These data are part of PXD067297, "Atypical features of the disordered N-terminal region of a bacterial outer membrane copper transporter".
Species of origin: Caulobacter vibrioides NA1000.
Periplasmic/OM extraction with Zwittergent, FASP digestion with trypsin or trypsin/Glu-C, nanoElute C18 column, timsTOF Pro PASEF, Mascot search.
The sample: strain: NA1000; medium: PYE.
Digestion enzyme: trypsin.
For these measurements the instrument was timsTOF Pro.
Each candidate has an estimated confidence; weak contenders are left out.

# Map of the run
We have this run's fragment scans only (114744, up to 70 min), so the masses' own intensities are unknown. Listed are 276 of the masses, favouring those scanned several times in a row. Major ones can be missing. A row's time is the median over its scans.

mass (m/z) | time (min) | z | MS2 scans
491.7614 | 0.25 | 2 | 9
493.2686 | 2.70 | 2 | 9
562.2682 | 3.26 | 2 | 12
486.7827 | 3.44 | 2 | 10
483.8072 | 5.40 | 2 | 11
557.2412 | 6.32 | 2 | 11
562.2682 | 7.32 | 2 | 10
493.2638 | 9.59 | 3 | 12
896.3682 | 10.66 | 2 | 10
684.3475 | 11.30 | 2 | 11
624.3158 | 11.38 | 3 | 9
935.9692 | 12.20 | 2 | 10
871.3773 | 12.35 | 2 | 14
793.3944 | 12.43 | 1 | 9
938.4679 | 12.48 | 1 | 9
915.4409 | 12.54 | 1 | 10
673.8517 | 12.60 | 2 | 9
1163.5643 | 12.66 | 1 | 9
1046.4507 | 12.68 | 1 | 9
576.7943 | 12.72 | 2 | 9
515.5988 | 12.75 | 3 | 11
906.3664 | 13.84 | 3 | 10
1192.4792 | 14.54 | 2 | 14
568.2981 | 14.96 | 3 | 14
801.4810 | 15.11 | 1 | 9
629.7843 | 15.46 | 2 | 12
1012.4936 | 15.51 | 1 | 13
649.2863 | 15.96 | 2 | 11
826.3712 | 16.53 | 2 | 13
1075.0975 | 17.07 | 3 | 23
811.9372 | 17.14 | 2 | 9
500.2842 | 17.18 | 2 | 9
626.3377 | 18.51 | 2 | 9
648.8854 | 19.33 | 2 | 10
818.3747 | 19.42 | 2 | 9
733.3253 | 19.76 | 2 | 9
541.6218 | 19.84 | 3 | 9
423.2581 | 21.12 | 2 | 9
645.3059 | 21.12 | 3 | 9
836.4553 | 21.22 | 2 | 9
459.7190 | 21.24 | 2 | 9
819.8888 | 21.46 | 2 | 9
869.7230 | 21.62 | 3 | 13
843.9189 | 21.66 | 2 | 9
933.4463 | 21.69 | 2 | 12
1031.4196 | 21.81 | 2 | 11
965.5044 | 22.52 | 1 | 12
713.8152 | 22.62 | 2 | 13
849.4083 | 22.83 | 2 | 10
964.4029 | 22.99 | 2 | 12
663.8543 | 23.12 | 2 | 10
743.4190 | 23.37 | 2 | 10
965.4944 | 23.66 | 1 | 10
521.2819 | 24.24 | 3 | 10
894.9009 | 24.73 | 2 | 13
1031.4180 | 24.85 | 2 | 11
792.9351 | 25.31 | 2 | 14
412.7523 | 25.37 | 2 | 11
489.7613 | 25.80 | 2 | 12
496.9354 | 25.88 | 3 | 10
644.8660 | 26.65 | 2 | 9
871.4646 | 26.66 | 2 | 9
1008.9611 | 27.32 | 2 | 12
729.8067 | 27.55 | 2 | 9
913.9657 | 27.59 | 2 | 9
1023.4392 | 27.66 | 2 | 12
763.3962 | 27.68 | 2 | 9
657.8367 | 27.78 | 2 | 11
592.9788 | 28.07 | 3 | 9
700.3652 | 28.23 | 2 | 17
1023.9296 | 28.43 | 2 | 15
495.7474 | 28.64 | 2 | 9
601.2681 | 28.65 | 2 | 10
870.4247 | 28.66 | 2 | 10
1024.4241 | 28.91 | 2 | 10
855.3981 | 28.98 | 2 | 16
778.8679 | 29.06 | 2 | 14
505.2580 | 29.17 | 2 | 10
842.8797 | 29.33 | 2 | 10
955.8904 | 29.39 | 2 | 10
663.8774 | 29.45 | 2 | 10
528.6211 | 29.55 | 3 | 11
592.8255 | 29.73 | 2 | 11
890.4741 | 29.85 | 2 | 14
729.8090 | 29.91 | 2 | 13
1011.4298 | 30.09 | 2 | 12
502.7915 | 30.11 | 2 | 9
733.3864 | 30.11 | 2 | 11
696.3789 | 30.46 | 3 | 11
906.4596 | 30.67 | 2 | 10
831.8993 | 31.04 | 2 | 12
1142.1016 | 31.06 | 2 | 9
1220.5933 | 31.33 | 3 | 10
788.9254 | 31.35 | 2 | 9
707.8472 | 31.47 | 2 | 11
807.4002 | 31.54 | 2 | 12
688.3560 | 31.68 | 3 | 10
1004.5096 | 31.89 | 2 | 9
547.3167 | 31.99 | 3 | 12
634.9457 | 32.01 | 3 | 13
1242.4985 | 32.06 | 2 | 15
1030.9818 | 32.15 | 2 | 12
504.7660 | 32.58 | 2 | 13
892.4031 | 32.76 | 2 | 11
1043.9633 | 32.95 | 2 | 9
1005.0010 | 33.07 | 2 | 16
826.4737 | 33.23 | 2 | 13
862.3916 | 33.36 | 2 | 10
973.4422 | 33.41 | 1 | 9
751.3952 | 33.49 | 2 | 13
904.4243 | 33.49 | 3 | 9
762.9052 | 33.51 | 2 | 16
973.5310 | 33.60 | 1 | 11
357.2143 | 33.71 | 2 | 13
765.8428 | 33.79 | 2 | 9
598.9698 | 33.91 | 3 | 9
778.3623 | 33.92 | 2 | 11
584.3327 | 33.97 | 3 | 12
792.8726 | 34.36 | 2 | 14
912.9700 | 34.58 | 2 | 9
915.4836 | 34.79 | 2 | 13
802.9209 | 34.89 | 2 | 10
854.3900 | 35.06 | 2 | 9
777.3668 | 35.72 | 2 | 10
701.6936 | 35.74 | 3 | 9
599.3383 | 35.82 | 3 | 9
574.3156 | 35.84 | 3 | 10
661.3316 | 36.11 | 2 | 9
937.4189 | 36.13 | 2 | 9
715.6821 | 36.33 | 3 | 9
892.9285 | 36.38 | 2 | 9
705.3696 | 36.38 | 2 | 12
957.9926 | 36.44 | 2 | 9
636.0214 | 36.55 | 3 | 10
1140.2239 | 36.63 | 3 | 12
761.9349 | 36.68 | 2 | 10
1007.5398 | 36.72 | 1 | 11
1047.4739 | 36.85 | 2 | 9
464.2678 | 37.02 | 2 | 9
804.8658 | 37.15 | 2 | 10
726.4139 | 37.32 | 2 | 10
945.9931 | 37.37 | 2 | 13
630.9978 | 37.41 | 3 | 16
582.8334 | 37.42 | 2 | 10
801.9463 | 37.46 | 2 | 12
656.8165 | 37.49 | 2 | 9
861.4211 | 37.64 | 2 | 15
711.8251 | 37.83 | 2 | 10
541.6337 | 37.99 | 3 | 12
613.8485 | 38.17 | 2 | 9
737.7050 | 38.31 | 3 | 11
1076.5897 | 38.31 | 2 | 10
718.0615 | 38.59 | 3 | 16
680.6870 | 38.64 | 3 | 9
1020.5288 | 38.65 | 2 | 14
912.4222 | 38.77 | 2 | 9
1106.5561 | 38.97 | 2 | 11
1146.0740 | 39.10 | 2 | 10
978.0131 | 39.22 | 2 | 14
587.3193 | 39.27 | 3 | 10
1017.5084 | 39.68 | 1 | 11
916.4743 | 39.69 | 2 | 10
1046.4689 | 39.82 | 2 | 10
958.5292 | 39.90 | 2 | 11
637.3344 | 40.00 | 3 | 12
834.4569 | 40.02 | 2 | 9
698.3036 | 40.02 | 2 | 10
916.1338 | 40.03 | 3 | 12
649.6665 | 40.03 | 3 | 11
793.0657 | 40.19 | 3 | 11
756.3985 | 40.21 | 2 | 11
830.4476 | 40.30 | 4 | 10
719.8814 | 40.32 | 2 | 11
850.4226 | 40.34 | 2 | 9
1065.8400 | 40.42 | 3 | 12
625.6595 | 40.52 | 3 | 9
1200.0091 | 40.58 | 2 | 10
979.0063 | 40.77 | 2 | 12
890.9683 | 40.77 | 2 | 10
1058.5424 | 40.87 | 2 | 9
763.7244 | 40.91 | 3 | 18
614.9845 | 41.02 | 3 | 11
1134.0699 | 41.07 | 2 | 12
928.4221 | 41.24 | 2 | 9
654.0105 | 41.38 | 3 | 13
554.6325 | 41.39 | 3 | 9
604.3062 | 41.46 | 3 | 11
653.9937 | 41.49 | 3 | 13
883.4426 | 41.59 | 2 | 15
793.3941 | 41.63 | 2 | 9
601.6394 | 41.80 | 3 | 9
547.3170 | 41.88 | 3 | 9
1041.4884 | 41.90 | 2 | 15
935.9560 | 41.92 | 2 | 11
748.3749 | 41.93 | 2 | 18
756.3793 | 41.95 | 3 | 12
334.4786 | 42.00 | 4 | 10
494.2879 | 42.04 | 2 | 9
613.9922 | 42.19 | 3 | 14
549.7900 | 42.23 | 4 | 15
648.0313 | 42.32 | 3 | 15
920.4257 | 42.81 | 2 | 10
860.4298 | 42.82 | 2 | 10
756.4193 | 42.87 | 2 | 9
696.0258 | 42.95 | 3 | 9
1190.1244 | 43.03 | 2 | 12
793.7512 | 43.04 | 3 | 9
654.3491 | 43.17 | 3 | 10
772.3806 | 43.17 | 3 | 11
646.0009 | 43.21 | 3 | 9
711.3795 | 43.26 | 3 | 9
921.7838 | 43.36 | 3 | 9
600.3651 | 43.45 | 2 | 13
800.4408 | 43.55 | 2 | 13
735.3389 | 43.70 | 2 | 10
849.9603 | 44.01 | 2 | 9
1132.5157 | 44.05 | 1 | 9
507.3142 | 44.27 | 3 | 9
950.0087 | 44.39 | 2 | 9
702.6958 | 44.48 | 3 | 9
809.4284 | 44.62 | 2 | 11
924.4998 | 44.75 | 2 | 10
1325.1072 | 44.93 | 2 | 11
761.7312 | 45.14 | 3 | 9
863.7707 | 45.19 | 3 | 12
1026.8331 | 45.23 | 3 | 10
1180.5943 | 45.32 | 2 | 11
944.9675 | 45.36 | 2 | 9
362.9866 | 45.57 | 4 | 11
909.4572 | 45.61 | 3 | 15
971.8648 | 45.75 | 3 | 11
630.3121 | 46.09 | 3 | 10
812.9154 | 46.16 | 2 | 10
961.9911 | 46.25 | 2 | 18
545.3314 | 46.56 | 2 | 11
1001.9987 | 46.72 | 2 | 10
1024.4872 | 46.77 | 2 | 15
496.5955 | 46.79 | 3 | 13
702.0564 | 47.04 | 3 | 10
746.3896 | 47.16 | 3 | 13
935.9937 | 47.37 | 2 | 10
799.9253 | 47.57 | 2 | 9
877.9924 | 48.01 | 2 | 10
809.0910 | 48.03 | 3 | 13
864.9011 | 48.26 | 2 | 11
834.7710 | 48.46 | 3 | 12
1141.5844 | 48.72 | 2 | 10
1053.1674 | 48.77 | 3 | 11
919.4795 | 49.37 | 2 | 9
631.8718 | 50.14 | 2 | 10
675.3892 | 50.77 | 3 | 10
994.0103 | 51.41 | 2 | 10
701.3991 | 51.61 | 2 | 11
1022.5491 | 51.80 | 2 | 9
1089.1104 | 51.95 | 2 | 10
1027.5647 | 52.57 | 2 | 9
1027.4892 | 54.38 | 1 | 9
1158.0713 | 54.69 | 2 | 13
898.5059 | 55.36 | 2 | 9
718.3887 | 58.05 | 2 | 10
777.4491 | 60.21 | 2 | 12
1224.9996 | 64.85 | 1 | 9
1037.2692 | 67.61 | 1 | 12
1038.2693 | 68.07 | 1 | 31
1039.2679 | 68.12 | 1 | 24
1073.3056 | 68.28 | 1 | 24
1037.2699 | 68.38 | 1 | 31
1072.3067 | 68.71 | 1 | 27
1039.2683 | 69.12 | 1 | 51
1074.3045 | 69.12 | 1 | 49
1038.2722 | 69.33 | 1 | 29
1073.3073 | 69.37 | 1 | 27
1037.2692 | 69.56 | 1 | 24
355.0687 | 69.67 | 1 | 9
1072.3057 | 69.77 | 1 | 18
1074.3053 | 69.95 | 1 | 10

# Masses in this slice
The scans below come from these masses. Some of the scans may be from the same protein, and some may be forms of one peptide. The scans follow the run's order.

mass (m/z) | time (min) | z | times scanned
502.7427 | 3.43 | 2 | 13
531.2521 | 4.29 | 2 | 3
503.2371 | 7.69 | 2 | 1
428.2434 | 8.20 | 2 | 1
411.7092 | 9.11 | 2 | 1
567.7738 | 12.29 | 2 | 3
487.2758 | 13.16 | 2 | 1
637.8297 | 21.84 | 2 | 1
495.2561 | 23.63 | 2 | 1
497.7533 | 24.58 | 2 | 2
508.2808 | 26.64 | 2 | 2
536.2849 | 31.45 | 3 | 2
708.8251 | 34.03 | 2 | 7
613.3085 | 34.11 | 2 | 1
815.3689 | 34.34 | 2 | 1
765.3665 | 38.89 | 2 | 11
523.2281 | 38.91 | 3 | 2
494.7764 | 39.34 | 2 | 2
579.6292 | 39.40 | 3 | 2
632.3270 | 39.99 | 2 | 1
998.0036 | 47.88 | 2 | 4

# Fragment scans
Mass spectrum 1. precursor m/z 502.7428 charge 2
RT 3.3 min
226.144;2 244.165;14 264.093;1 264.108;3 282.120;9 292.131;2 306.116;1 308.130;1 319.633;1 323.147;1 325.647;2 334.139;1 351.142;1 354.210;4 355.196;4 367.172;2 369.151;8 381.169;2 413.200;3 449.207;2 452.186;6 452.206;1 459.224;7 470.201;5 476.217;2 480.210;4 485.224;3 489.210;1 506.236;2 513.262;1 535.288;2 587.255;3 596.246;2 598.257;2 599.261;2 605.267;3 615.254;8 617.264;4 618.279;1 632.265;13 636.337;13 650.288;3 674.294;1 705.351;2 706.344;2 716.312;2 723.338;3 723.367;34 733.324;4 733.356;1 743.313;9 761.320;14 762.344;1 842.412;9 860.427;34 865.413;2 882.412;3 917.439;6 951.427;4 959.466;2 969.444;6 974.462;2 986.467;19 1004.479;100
First choice: SGHSTYQPK
Estimated confidence: confident, 99%
Runners-up: nothing close
Fragment matches:
244.165: y2
264.108: b3-H2O
282.120: b3
292.131: int YQ
308.130: b6-H2O++
351.142: b4-H2O
355.196: y3-NH3
369.151: b4
381.169: b7++
452.186: b5-H2O
459.224: y8++
470.201: b5
480.210: int STYQ
489.210: int HSTY
535.288: y4
615.254: b6-H2O
636.337: y5
705.351: y6-H2O
706.344: y6-NH3
723.367: y6
733.324: a7
743.313: b7-H2O
761.320: b7
842.412: y7-H2O
860.427: y7
917.439: y8
1004.479: p

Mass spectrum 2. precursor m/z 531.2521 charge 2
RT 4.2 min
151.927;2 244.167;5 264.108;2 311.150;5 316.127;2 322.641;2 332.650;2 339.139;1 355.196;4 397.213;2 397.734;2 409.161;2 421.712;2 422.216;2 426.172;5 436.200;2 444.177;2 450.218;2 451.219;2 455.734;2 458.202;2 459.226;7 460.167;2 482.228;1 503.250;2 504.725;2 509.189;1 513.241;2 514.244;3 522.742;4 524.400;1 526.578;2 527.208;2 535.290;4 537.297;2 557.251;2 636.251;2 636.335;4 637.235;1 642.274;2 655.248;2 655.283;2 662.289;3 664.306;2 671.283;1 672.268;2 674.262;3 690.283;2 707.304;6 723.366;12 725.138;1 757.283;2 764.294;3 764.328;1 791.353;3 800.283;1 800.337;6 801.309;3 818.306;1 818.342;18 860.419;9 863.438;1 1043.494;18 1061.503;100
Relative to scan 1, this peptide measures about 57.02 Da heavier. Shared peaks include scan 1's y2, y4, y5 and y6. Shifted by that mass: that scan's b3 to 339.139, b4 to 426.172, b7 to 818.342.
First choice: SGH[+57.0215]STYQPK
Estimated confidence: tentative, 55%
Runners-up: [+57.0215]-SGHSTYQPK, doubtful, 30%; something else, doubtful, 15%
The doubt is over which residue is modified.
Fragment matches for the first candidate:
244.167: y2
311.150: a3
339.139: b3
355.196: y3-NH3
426.172: b4
450.218: y7-H2O++
458.202: b8++
459.226: y7++
522.742: p-NH3++
535.290: y4
636.335: y5
662.289: a6
672.268: b6-H2O
690.283: b6
723.366: y6
800.337: b7-H2O
801.309: b7-NH3
818.342: b7
1061.503: p

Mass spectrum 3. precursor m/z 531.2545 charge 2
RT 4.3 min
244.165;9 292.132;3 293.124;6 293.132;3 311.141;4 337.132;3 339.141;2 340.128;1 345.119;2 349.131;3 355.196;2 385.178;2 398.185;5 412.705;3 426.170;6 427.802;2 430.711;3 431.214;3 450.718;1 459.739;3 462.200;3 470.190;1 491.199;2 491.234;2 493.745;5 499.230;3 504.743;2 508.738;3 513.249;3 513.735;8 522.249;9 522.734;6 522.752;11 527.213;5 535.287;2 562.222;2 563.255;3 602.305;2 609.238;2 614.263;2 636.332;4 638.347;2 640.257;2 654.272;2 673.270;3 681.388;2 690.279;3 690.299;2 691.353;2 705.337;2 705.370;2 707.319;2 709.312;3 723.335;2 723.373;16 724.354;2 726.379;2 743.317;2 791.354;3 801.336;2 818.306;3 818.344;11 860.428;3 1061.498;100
Relative to scan 1, this peptide measures about 57.02 Da heavier. Recurring here: scan 1's y2, y4, y5, y6 and y7. Shifted by that mass: that scan's b3 to 339.141, b4 to 426.170, b5 to 527.213, b7 to 818.344.
First choice: [+57.0215]-SGHSTYQPK
Estimated confidence: tentative, 55%
Runners-up: SGH[+57.0215]STYQPK, doubtful, 15%; something else, doubtful, 30%
The doubt is over which residue is modified.
Fragment matches for the first candidate:
244.165: y2
311.141: a3
339.141: b3
355.196: y3-NH3
426.170: b4
430.711: y7++
450.718: y8-NH3++
522.249: p-H2O++
522.734: p-NH3++
522.752: p-H2O++ iso1
527.213: b5
535.287: y4
636.332: y5
690.279: b6
705.370: y6-H2O
723.373: y6
818.344: b7
860.428: y7
1061.498: p

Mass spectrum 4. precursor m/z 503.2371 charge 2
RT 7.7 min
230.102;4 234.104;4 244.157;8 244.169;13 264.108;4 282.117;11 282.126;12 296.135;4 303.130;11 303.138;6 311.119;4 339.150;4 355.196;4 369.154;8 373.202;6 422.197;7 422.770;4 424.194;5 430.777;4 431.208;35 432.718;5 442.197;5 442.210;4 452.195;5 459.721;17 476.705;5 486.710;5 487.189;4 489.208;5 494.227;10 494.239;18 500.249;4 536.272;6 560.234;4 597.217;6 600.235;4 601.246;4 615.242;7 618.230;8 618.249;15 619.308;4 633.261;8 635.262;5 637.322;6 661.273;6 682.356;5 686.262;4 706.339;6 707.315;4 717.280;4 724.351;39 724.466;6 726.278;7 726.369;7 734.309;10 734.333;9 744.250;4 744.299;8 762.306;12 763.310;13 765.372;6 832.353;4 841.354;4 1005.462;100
Against scan 1, this peptide measures about 0.99 Da heavier. Shared peaks include scan 1's b3, b4 and y2. Moved by the same mass, divided by the ion's charge: that scan's b7 to 762.306, y4 to 536.272, y5 to 637.322, y6 to 724.351, y8++ to 459.721.
First choice: SGHSTYQ[+0.9840]PK
Estimated confidence: confident, 99%
Runners-up: nothing close
Fragment matches:
244.169: y2
264.108: b3-H2O
282.117: b3
355.196: y3-H2O
369.154: b4
373.202: y3
422.197: y7-H2O++
431.208: y7++
452.195: b5-H2O
459.721: y8++
489.208: int HSTY
494.227: p-H2O++
536.272: y4
615.242: b6-H2O
619.308: y5-H2O
633.261: b6
637.322: y5
706.339: y6-H2O
707.315: y6-NH3
724.351: y6
734.309: a7
744.299: b7-H2O
762.306: b7
841.354: b8-H2O
1005.462: p

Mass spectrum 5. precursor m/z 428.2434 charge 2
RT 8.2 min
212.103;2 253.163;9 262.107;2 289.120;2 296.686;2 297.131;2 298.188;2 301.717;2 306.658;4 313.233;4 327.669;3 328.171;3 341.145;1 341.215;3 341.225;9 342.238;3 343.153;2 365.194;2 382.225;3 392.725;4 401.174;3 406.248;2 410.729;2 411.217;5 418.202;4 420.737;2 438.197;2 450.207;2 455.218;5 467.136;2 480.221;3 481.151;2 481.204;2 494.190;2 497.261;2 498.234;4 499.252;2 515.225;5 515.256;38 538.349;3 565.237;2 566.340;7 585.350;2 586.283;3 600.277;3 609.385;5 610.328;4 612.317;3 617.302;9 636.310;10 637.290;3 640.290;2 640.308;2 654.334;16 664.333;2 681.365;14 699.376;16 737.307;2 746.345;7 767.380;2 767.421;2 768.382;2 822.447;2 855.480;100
First choice: ALRPQDR
Estimated confidence: fairly confident, 95%
Runners-up: nothing close
Fragment matches:
313.233: a3
327.669: y5-NH3++
341.145: int PQD
341.225: b3
392.725: y6++
401.174: y3-NH3
418.202: y3
498.234: y4-NH3
515.256: y4
566.340: b5
654.334: y5-NH3
664.333: b6-NH3
681.365: b6
767.421: y6-NH3
855.480: p

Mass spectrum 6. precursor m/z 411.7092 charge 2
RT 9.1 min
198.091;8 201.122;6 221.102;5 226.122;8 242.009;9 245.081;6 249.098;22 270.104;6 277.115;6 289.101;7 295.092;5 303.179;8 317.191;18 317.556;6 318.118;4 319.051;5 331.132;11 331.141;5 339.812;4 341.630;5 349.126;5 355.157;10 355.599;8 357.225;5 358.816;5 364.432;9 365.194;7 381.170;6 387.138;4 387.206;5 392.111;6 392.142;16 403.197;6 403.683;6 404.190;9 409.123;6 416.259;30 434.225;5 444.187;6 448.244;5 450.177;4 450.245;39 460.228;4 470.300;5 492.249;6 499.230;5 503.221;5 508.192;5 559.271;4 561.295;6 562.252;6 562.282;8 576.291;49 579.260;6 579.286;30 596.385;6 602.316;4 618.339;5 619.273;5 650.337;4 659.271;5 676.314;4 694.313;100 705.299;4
First choice: KDEFAGR
Estimated confidence: fairly confident, 95%
Runners-up: nothing close
Fragment matches:
226.122: b2-H2O
303.179: y3
355.157: b3-H2O
392.142: int DEF
403.197: p-NH3++
450.245: y4
503.221: b4-NH3
562.252: y5-NH3
579.286: y5
676.314: y6-H2O
694.313: y6

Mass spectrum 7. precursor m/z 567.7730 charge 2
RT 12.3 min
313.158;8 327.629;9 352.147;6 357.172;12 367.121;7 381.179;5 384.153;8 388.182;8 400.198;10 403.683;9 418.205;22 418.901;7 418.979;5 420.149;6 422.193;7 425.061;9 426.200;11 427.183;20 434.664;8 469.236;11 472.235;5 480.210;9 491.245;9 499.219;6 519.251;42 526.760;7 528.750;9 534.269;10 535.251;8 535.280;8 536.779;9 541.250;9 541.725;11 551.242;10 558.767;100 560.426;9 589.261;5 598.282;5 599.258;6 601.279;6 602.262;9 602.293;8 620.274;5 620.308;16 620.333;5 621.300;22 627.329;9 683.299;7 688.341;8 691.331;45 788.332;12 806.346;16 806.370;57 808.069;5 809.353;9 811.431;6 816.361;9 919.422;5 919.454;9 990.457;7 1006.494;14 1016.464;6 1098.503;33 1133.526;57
First choice: QSLDATTQDR
Estimated confidence: confident, 99%
Runners-up: nothing close
Fragment matches:
400.198: y3-H2O
403.683: y7++
418.205: y3
426.200: b4-H2O
427.183: b4-NH3
519.251: y4
558.767: p-H2O++
598.282: b6-H2O
599.258: b6-NH3
602.293: y5-H2O
620.308: y5
691.331: y6
806.370: y7
919.454: y8
1006.494: y9

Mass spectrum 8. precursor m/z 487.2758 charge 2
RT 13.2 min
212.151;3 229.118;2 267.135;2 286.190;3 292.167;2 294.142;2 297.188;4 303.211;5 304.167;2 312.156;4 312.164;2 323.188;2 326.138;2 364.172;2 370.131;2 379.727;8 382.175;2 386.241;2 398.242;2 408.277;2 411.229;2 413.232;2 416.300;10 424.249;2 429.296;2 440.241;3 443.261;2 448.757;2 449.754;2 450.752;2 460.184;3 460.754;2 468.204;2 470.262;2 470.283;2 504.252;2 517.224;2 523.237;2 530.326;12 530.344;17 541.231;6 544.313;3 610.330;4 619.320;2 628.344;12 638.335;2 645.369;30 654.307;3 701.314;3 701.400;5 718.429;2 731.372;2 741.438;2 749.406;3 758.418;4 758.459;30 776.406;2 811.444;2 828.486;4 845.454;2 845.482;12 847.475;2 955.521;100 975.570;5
First choice: QSLDNLKR
Estimated confidence: confident, 99%
Runners-up: nothing close
Fragment matches:
286.190: y2-NH3
303.211: y2
312.156: b3-NH3
323.188: y5++
379.727: y6++
416.300: y3
530.344: y4
541.231: b5-NH3
628.344: y5-NH3
645.369: y5
654.307: b6-NH3
741.438: y6-NH3
758.459: y6
845.482: y7

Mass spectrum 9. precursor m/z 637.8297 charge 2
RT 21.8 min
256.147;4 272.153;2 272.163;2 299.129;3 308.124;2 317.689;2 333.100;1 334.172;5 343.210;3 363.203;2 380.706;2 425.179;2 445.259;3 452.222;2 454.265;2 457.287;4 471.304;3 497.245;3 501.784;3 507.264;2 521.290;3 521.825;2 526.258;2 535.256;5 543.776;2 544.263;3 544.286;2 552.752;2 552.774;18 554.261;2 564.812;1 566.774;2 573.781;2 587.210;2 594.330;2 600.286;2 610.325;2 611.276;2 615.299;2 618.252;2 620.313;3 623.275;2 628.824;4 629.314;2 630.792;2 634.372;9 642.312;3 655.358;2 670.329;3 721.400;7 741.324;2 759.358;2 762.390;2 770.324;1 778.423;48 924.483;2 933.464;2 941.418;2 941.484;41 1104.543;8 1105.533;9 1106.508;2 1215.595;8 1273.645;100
First choice: GLYYGSYKAPR
Estimated confidence: confident, 99%
Runners-up: nothing close
Fragment matches:
308.124: int YGS
317.689: y5++
334.172: b3
343.210: y3
363.203: int YKA
380.706: y7-H2O++
471.304: y4
497.245: b4
543.776: y9-H2O++
544.263: y9-NH3++
552.774: y9++
554.261: b5
623.275: b6-H2O
628.824: p-H2O++
629.314: p-NH3++
634.372: y5
721.400: y6
778.423: y7
941.484: y8
1104.543: y9

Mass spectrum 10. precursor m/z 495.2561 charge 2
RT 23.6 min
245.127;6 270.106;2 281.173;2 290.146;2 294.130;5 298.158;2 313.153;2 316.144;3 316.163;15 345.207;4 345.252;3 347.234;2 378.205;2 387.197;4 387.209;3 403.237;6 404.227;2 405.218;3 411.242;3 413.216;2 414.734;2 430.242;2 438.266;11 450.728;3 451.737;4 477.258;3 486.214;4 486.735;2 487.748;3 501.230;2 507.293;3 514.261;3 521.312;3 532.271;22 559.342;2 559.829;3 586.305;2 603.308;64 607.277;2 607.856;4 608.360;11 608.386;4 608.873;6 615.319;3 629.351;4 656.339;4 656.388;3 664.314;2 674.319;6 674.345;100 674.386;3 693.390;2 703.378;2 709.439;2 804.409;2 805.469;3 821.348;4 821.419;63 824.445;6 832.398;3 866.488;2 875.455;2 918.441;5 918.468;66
First choice: APFAAEVER
Estimated confidence: confident, 99%
Runners-up: nothing close
Fragment matches:
245.127: int PF
290.146: int FAA
298.158: b3-H2O
316.163: b3
387.197: b4
403.237: y3
450.728: y8-H2O++
486.735: p-NH3++
514.261: y4-H2O
532.271: y4
603.308: y5
656.339: y6-H2O
674.345: y6
821.419: y7
918.468: y8

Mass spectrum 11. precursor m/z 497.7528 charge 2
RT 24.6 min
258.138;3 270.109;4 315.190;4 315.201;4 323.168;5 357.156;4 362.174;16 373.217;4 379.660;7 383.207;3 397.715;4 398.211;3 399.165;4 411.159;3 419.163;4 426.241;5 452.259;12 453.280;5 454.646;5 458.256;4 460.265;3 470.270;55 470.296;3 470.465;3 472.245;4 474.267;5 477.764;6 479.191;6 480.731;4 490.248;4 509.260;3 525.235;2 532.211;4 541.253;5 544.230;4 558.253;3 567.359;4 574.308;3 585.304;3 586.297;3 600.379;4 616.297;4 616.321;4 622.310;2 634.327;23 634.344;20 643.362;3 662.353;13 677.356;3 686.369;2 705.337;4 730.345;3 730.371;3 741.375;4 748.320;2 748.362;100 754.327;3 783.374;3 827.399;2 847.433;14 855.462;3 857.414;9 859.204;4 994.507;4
First choice: FVDYPTPR
Estimated confidence: confident, 98%
Runners-up: nothing close
Fragment matches:
362.174: b3
373.217: y3
452.259: y4-H2O
470.270: y4
525.235: b4
616.297: y5-NH3
705.337: b6-H2O
730.345: y6-H2O
748.362: y6
847.433: y7

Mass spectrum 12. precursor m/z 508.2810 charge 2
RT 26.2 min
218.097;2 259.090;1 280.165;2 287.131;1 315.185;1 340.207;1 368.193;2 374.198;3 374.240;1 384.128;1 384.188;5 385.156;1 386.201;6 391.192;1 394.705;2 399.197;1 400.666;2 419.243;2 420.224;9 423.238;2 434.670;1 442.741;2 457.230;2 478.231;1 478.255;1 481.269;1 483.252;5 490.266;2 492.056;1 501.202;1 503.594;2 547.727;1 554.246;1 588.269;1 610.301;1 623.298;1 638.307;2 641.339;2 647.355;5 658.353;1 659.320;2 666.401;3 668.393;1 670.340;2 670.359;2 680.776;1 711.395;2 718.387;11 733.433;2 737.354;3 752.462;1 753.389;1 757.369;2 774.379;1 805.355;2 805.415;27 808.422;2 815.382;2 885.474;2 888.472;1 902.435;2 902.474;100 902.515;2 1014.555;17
First choice: IPSAQVWSK
Estimated confidence: confident, 99%
Runners-up: nothing close
Fragment matches:
280.165: b3-H2O
384.188: int PSAQ
386.201: int SAQV
394.705: y7-NH3++
420.224: y3
442.741: y8-H2O++
647.355: y5
718.387: y6
805.415: y7
902.474: y8

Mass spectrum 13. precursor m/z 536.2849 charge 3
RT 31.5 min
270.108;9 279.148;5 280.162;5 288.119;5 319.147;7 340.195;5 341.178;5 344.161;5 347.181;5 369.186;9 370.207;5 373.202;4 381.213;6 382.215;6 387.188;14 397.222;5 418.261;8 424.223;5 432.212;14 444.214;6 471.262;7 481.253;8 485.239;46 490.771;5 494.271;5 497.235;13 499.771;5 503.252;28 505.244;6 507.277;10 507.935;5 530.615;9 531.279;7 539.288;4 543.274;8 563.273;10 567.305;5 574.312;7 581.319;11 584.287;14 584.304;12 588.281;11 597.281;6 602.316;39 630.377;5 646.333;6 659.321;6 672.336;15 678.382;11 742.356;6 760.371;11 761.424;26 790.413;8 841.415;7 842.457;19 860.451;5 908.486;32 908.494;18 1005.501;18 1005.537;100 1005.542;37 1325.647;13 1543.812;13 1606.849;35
First choice: SKADTVPFT[-18.0106]PYATVK
Estimated confidence: fairly confident, 90%
Runners-up: nothing close
Fragment matches:
270.108: int ADT-H2O
288.119: int ADT
341.178: b7-H2O++
344.161: int T[-18.0106]PY
381.213: y7++
387.188: int ADTV
418.261: y4
485.239: b5-H2O
494.271: y9-H2O++
503.252: b5
505.244: b10-NH3++
507.277: y14+++
530.615: p-NH3+++
581.319: y5
584.304: b6-H2O
588.281: int PFT[-18.0106]PY
602.316: b6
659.321: int PFT[-18.0106]PYA
672.336: b13-H2O++
678.382: y6
761.424: y7
908.486: y8
1005.542: y9
1606.849: p

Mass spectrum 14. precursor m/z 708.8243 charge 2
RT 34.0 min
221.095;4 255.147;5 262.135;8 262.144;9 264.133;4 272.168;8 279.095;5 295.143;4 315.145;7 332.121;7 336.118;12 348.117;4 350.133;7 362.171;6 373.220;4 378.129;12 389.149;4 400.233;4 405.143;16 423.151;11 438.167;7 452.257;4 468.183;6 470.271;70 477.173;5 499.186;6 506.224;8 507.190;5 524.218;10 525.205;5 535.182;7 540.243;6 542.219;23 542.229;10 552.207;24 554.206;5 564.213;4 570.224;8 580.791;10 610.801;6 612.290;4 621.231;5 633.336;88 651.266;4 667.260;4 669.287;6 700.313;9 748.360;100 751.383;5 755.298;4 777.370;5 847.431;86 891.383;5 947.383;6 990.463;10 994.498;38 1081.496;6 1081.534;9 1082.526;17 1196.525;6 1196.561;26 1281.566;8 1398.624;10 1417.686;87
Compared with scan 11, the neutral mass is about 422.14 Da heavier. Shared peaks include scan 11's y3, y4, y6 and y7. Shifted by that mass: that scan's b4 to 947.383 (b8 here).
First choice: GYDSFVDYPTPR
Estimated confidence: confident, 99%
Runners-up: nothing close
Fragment matches:
221.095: b2
255.147: y2-NH3
272.168: y2
279.095: int YD
332.121: int DSF-H2O
336.118: b3
350.133: int DSF
362.171: int FVD
373.220: y3
405.143: b4-H2O
423.151: b4
452.257: y4-H2O
470.271: y4
542.229: a5
552.207: b5-H2O
570.224: b5
633.336: y5
669.287: b6
700.313: p-NH3++
748.360: y6
847.431: y7
947.383: b8
994.498: y8
1081.534: y9
1196.561: y10

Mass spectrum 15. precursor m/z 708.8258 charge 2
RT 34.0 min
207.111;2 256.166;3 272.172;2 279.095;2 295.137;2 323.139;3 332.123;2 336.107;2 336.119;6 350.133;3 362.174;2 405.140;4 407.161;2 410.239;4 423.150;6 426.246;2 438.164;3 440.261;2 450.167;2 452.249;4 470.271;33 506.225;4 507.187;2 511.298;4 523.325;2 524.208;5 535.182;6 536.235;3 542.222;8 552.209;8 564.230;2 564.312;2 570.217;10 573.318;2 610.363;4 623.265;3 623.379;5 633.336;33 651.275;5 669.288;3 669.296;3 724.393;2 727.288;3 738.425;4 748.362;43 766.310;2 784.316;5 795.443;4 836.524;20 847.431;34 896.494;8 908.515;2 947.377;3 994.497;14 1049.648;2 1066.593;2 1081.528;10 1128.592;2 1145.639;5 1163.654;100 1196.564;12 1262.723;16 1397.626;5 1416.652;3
The same precursor as scan 14 and at about the same time. Recurring here: scan 14's y2, y4, y5, y6, y7, y8, y9 and y10.
First choice: GYDSFVDYPTPR
Estimated confidence: confident, 99%
Runners-up: nothing close
Fragment matches:
272.172: y2
279.095: int YD
332.123: int DSF-H2O
336.119: b3
350.133: int DSF
405.140: b4-H2O
423.150: b4
470.271: y4
542.222: a5
552.209: b5-H2O
570.217: b5
633.336: y5
651.275: b6-H2O
669.288: b6
748.362: y6
766.310: b7-H2O
784.316: b7
847.431: y7
947.377: b8
994.497: y8
1081.528: y9
1196.564: y10

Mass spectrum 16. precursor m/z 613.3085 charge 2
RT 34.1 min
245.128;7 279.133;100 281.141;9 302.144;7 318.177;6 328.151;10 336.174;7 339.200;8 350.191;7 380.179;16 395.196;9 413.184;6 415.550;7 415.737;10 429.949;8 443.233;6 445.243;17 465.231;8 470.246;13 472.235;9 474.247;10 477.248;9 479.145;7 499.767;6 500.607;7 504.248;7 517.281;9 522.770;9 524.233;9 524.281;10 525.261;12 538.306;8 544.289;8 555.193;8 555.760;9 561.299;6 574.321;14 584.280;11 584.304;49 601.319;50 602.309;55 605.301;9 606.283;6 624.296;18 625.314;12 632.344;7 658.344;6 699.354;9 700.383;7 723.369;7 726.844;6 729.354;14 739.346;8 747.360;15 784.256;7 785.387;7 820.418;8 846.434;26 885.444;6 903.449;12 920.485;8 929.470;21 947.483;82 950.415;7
First choice: SKADTVPFTPY
Estimated confidence: confident, 99%
Runners-up: nothing close
Fragment matches:
245.128: int PF
279.133: y2
350.191: b7++
380.179: y3
445.243: int TVPF
465.231: b9-H2O++
474.247: b9++
522.770: b10++
574.321: a6
584.304: b6-H2O
602.309: b6
606.283: y5-H2O
624.296: y5
699.354: b7
723.369: y6
846.434: b8
929.470: b9-H2O
947.483: b9

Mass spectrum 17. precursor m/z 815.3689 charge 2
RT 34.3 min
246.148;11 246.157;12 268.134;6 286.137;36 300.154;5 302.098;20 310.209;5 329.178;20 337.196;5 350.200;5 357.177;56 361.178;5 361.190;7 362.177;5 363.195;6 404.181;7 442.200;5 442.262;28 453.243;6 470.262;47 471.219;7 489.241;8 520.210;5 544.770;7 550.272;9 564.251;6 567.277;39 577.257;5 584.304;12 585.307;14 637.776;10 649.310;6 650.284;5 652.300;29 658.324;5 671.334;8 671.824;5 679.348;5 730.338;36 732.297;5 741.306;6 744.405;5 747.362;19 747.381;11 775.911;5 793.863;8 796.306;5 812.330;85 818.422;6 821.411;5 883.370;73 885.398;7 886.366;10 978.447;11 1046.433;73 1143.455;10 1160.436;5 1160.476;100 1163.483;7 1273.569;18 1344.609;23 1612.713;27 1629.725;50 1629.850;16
First choice: GLDALNYAC[+57.0215]YQDAR
Estimated confidence: confident, 99%
Runners-up: nothing close
Fragment matches:
246.157: y2
268.134: b3-H2O
286.137: b3
300.154: int LDA
357.177: b4
361.178: y3
442.262: a5
470.262: b5
489.241: y4
567.277: b6-NH3
584.304: b6
652.300: y5
730.338: b7-NH3
747.362: b7
812.330: y6
883.370: y7
978.447: b9
1046.433: y8
1143.455: y9-NH3
1160.476: y9
1273.569: y10
1344.609: y11
1629.725: p

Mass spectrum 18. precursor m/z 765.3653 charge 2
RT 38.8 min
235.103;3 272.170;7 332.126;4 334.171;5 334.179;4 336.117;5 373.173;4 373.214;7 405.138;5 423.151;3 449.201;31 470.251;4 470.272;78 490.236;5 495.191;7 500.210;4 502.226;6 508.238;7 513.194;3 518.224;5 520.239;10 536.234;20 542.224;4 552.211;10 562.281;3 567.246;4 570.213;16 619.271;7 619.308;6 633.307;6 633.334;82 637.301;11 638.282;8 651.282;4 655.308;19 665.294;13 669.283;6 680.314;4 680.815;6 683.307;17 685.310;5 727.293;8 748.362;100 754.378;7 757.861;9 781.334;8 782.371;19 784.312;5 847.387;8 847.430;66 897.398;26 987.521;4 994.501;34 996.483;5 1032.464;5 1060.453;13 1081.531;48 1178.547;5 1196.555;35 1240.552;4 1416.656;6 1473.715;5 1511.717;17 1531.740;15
Compared with scan 15, this peptide measures about 113.08 Da heavier. The peaks in common include that scan's y2, y4, y5, y6, y7, y8, y9 and y10. Moved by the same mass: that scan's b3 to 449.201 (b4 here), b4 to 536.234 (b5 here), b5 to 683.307 (b6 here), b6 to 782.371 (b7 here), b7 to 897.398 (b8 here).
First choice: LGYDSFVDYPTPR
Estimated confidence: confident, 99%
Runners-up: nothing close
Fragment matches:
272.170: y2
334.179: b3
336.117: int GYD
423.151: int GYDS
449.201: b4
470.272: y4
508.238: a5
513.194: int YDSF
518.224: b5-H2O
536.234: b5
633.334: y5
655.308: a6
665.294: b6-H2O
680.314: y11++
680.815: y11++ iso1
683.307: b6
748.362: y6
754.378: a7
782.371: b7
847.430: y7
897.398: b8
994.501: y8
1032.464: a9
1060.453: b9
1081.531: y9
1178.547: y10-H2O
1196.555: y10
1240.552: b11-H2O

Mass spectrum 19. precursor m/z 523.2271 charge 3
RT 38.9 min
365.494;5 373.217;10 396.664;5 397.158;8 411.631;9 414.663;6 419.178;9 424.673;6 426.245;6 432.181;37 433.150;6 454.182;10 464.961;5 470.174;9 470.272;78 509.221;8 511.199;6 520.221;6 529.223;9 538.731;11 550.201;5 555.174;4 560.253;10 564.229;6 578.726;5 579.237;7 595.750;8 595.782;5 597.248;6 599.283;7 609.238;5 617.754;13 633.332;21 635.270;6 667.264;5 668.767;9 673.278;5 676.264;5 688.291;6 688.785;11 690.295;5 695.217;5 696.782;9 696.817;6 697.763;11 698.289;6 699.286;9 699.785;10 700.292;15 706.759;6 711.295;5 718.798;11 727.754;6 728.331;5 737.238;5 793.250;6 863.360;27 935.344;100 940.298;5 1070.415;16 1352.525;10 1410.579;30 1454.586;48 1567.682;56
Relative to scan 18, this peptide measures about 37.94 Da heavier. The peaks in common include scan 18's y4 and y5. Moved by the same mass, divided by the ion's charge: that scan's b8 to 935.344, y11++ to 699.286.
First choice: LGYDSFVDYPTPR with a calcium ion in place of two protons (+37.947 Da) (unlocalised)
Estimated confidence: fairly confident, 90%
Runners-up: nothing close
Fragment matches:
373.217: y3
470.272: y4
609.238: y10-NH3++
617.754: y10++
633.332: y5
699.286: y11++
699.785: y11++ iso1
700.292: y11++ iso2
718.798: y12-H2O++
935.344: b8
1454.586: y12

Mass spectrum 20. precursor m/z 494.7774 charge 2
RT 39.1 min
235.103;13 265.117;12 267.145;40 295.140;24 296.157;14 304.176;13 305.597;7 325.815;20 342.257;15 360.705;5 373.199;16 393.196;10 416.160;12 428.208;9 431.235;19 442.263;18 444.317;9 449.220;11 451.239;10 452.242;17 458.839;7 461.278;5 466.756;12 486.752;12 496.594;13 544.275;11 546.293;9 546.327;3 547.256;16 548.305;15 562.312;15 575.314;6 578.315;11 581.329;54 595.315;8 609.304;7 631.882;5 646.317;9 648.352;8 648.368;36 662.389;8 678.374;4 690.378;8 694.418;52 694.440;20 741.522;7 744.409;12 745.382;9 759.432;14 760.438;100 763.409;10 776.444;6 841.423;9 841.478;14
First choice: FFIAYTVK
Estimated confidence: fairly confident, 90%
Runners-up: nothing close
Fragment matches:
267.145: a2
295.140: b2
581.329: y5
694.418: y6
841.478: y7

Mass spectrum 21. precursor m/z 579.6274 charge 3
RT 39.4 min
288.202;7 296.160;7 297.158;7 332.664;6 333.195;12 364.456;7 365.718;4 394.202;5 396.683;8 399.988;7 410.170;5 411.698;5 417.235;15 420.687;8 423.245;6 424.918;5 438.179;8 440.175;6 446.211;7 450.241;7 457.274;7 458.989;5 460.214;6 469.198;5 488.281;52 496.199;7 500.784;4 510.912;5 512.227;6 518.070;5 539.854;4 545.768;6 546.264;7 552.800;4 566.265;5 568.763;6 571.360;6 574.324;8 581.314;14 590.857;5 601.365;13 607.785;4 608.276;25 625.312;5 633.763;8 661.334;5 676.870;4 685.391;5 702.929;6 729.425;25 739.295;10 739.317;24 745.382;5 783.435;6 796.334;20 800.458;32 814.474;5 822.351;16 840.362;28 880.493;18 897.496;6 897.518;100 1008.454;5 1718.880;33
First choice: DNHAGLMTPAQIAELR
Estimated confidence: confident, 99%
Runners-up: nothing close
Fragment matches:
288.202: y2
420.687: b8++
438.179: b4
460.214: b9-H2O++
488.281: y4
568.763: b11++
601.365: y5
608.276: b6
625.312: b12++
676.870: y13-H2O++
729.425: y6
739.317: b7
783.435: y7-NH3
800.458: y7
822.351: b8-H2O
840.362: b8
880.493: y8-NH3
897.518: y8
1008.454: b10

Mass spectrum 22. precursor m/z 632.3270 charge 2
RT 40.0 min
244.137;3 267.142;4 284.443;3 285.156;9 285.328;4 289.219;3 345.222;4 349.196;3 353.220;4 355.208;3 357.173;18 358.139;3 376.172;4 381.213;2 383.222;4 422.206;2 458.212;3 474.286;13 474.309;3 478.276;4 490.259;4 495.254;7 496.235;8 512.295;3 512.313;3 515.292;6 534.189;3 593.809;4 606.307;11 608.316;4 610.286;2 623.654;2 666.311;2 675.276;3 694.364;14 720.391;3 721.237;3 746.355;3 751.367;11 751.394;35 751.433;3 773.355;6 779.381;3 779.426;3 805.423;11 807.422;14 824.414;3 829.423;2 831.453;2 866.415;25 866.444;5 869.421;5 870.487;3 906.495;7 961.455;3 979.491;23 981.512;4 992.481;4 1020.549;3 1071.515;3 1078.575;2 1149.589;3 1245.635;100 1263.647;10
First choice: QGVIDGGYWLR
Estimated confidence: confident, 99%
Runners-up: nothing close
Fragment matches:
267.142: b3-H2O
285.156: b3
381.213: b4-NH3
474.286: y3
490.259: y8++
495.254: b5-H2O
496.235: b5-NH3
610.286: b7-NH3
694.364: y5
751.394: y6
773.355: b8-NH3
866.415: y7
979.491: y8
1071.515: b10-H2O
1078.575: y9
1263.647: p

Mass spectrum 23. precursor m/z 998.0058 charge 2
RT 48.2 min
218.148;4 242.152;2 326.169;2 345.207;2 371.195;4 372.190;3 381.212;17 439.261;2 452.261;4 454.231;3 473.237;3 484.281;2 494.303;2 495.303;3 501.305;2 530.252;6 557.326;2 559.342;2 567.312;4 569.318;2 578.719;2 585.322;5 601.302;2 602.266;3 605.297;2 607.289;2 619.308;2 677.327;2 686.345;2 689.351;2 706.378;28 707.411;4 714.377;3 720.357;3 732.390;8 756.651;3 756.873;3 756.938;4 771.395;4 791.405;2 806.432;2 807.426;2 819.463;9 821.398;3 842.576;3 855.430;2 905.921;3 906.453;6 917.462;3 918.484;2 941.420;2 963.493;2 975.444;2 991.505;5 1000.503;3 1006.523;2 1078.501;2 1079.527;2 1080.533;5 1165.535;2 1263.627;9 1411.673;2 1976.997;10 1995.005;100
First choice: ALGLETFGQSGDLPDLYAK
Estimated confidence: confident, 98%
Runners-up: nothing close
Fragment matches:
218.148: y2
242.152: b3
326.169: int DLP
381.212: y3
484.281: b5
494.303: y4
557.326: a6
567.312: b6-H2O
585.322: b6
689.351: y6-NH3
706.378: y6
714.377: b7-H2O
732.390: b7
771.395: b8-H2O
819.463: y7
917.462: b9
991.505: y9
1263.627: y12
1995.005: p

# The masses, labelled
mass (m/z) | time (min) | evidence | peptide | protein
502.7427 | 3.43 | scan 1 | SGHSTYQPK | Cytochrome b (A0A0H3C607)
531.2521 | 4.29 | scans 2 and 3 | SGH[+57.0215]STYQPK (site uncertain) | Cytochrome b (A0A0H3C607)
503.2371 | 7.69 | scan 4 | SGHSTYQ[+0.9840]PK | Cytochrome b (A0A0H3C607)
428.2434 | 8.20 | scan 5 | ALRPQDR | Pyruvate dehydrogenase E1 component (A0A0H3C7Q0)
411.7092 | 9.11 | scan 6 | KDEFAGR | Pyruvate dehydrogenase E1 component (A0A0H3C7Q0)
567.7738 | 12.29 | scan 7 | QSLDATTQDR | Pyruvate dehydrogenase E1 component (A0A0H3C7Q0)
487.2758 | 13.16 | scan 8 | QSLDNLKR | Pyruvate dehydrogenase E1 component (A0A0H3C7Q0)
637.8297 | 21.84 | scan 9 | GLYYGSYKAPR | Cytochrome b (A0A0H3C607)
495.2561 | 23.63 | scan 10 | APFAAEVER | Pyruvate dehydrogenase E1 component (A0A0H3C7Q0)
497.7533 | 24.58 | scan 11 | FVDYPTPR | Cytochrome b (A0A0H3C607)
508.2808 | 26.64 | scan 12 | IPSAQVWSK | Pyruvate dehydrogenase E1 component (A0A0H3C7Q0)
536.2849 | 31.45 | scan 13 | SKADTVPFT[-18.0106]PYATVK | Cytochrome b (A0A0H3C607)
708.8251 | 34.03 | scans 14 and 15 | GYDSFVDYPTPR | Cytochrome b (A0A0H3C607)
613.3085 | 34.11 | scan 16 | SKADTVPFTPY | Cytochrome b (A0A0H3C607)
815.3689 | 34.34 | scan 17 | GLDALNYAC[+57.0215]YQDAR | Pyruvate dehydrogenase E1 component (A0A0H3C7Q0)
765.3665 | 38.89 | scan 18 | LGYDSFVDYPTPR | Cytochrome b (A0A0H3C607)
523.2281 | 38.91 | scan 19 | LGYDSFVDYPTPR with a calcium ion in place of two protons (+37.947 Da); the site is not settled | Cytochrome b (A0A0H3C607)
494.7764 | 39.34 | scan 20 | FFIAYTVK | Pyruvate dehydrogenase E1 component (A0A0H3C7Q0)
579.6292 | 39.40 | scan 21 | DNHAGLMTPAQIAELR | Pyruvate dehydrogenase E1 component (A0A0H3C7Q0)
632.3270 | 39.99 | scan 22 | QGVIDGGYWLR | Pyruvate dehydrogenase E1 component (A0A0H3C7Q0)
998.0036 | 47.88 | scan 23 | ALGLETFGQSGDLPDLYAK | Pyruvate dehydrogenase E1 component (A0A0H3C7Q0)

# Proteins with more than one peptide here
- Scans 1, 2, 4, 9, 11, 13, 14, 15, 16, 18 and 19: 7 peptides of Cytochrome b (CCNA_00506, A0A0H3C607). These scans cover residues 2-10, 26-38, 114-124 and 230-244 of its 426 residues. Scan 3 may belong here too.
- Scans 5, 6, 7, 8, 10, 12, 17, 20, 21, 22 and 23: 11 peptides of Pyruvate dehydrogenase E1 component (CCNA_01263, A0A0H3C7Q0). These scans cover residues 67-73, 94-101, 197-206, 322-329, 340-355, 387-395, 437-443, 481-489, 537-550, 635-645 and 749-767 of its 784 residues.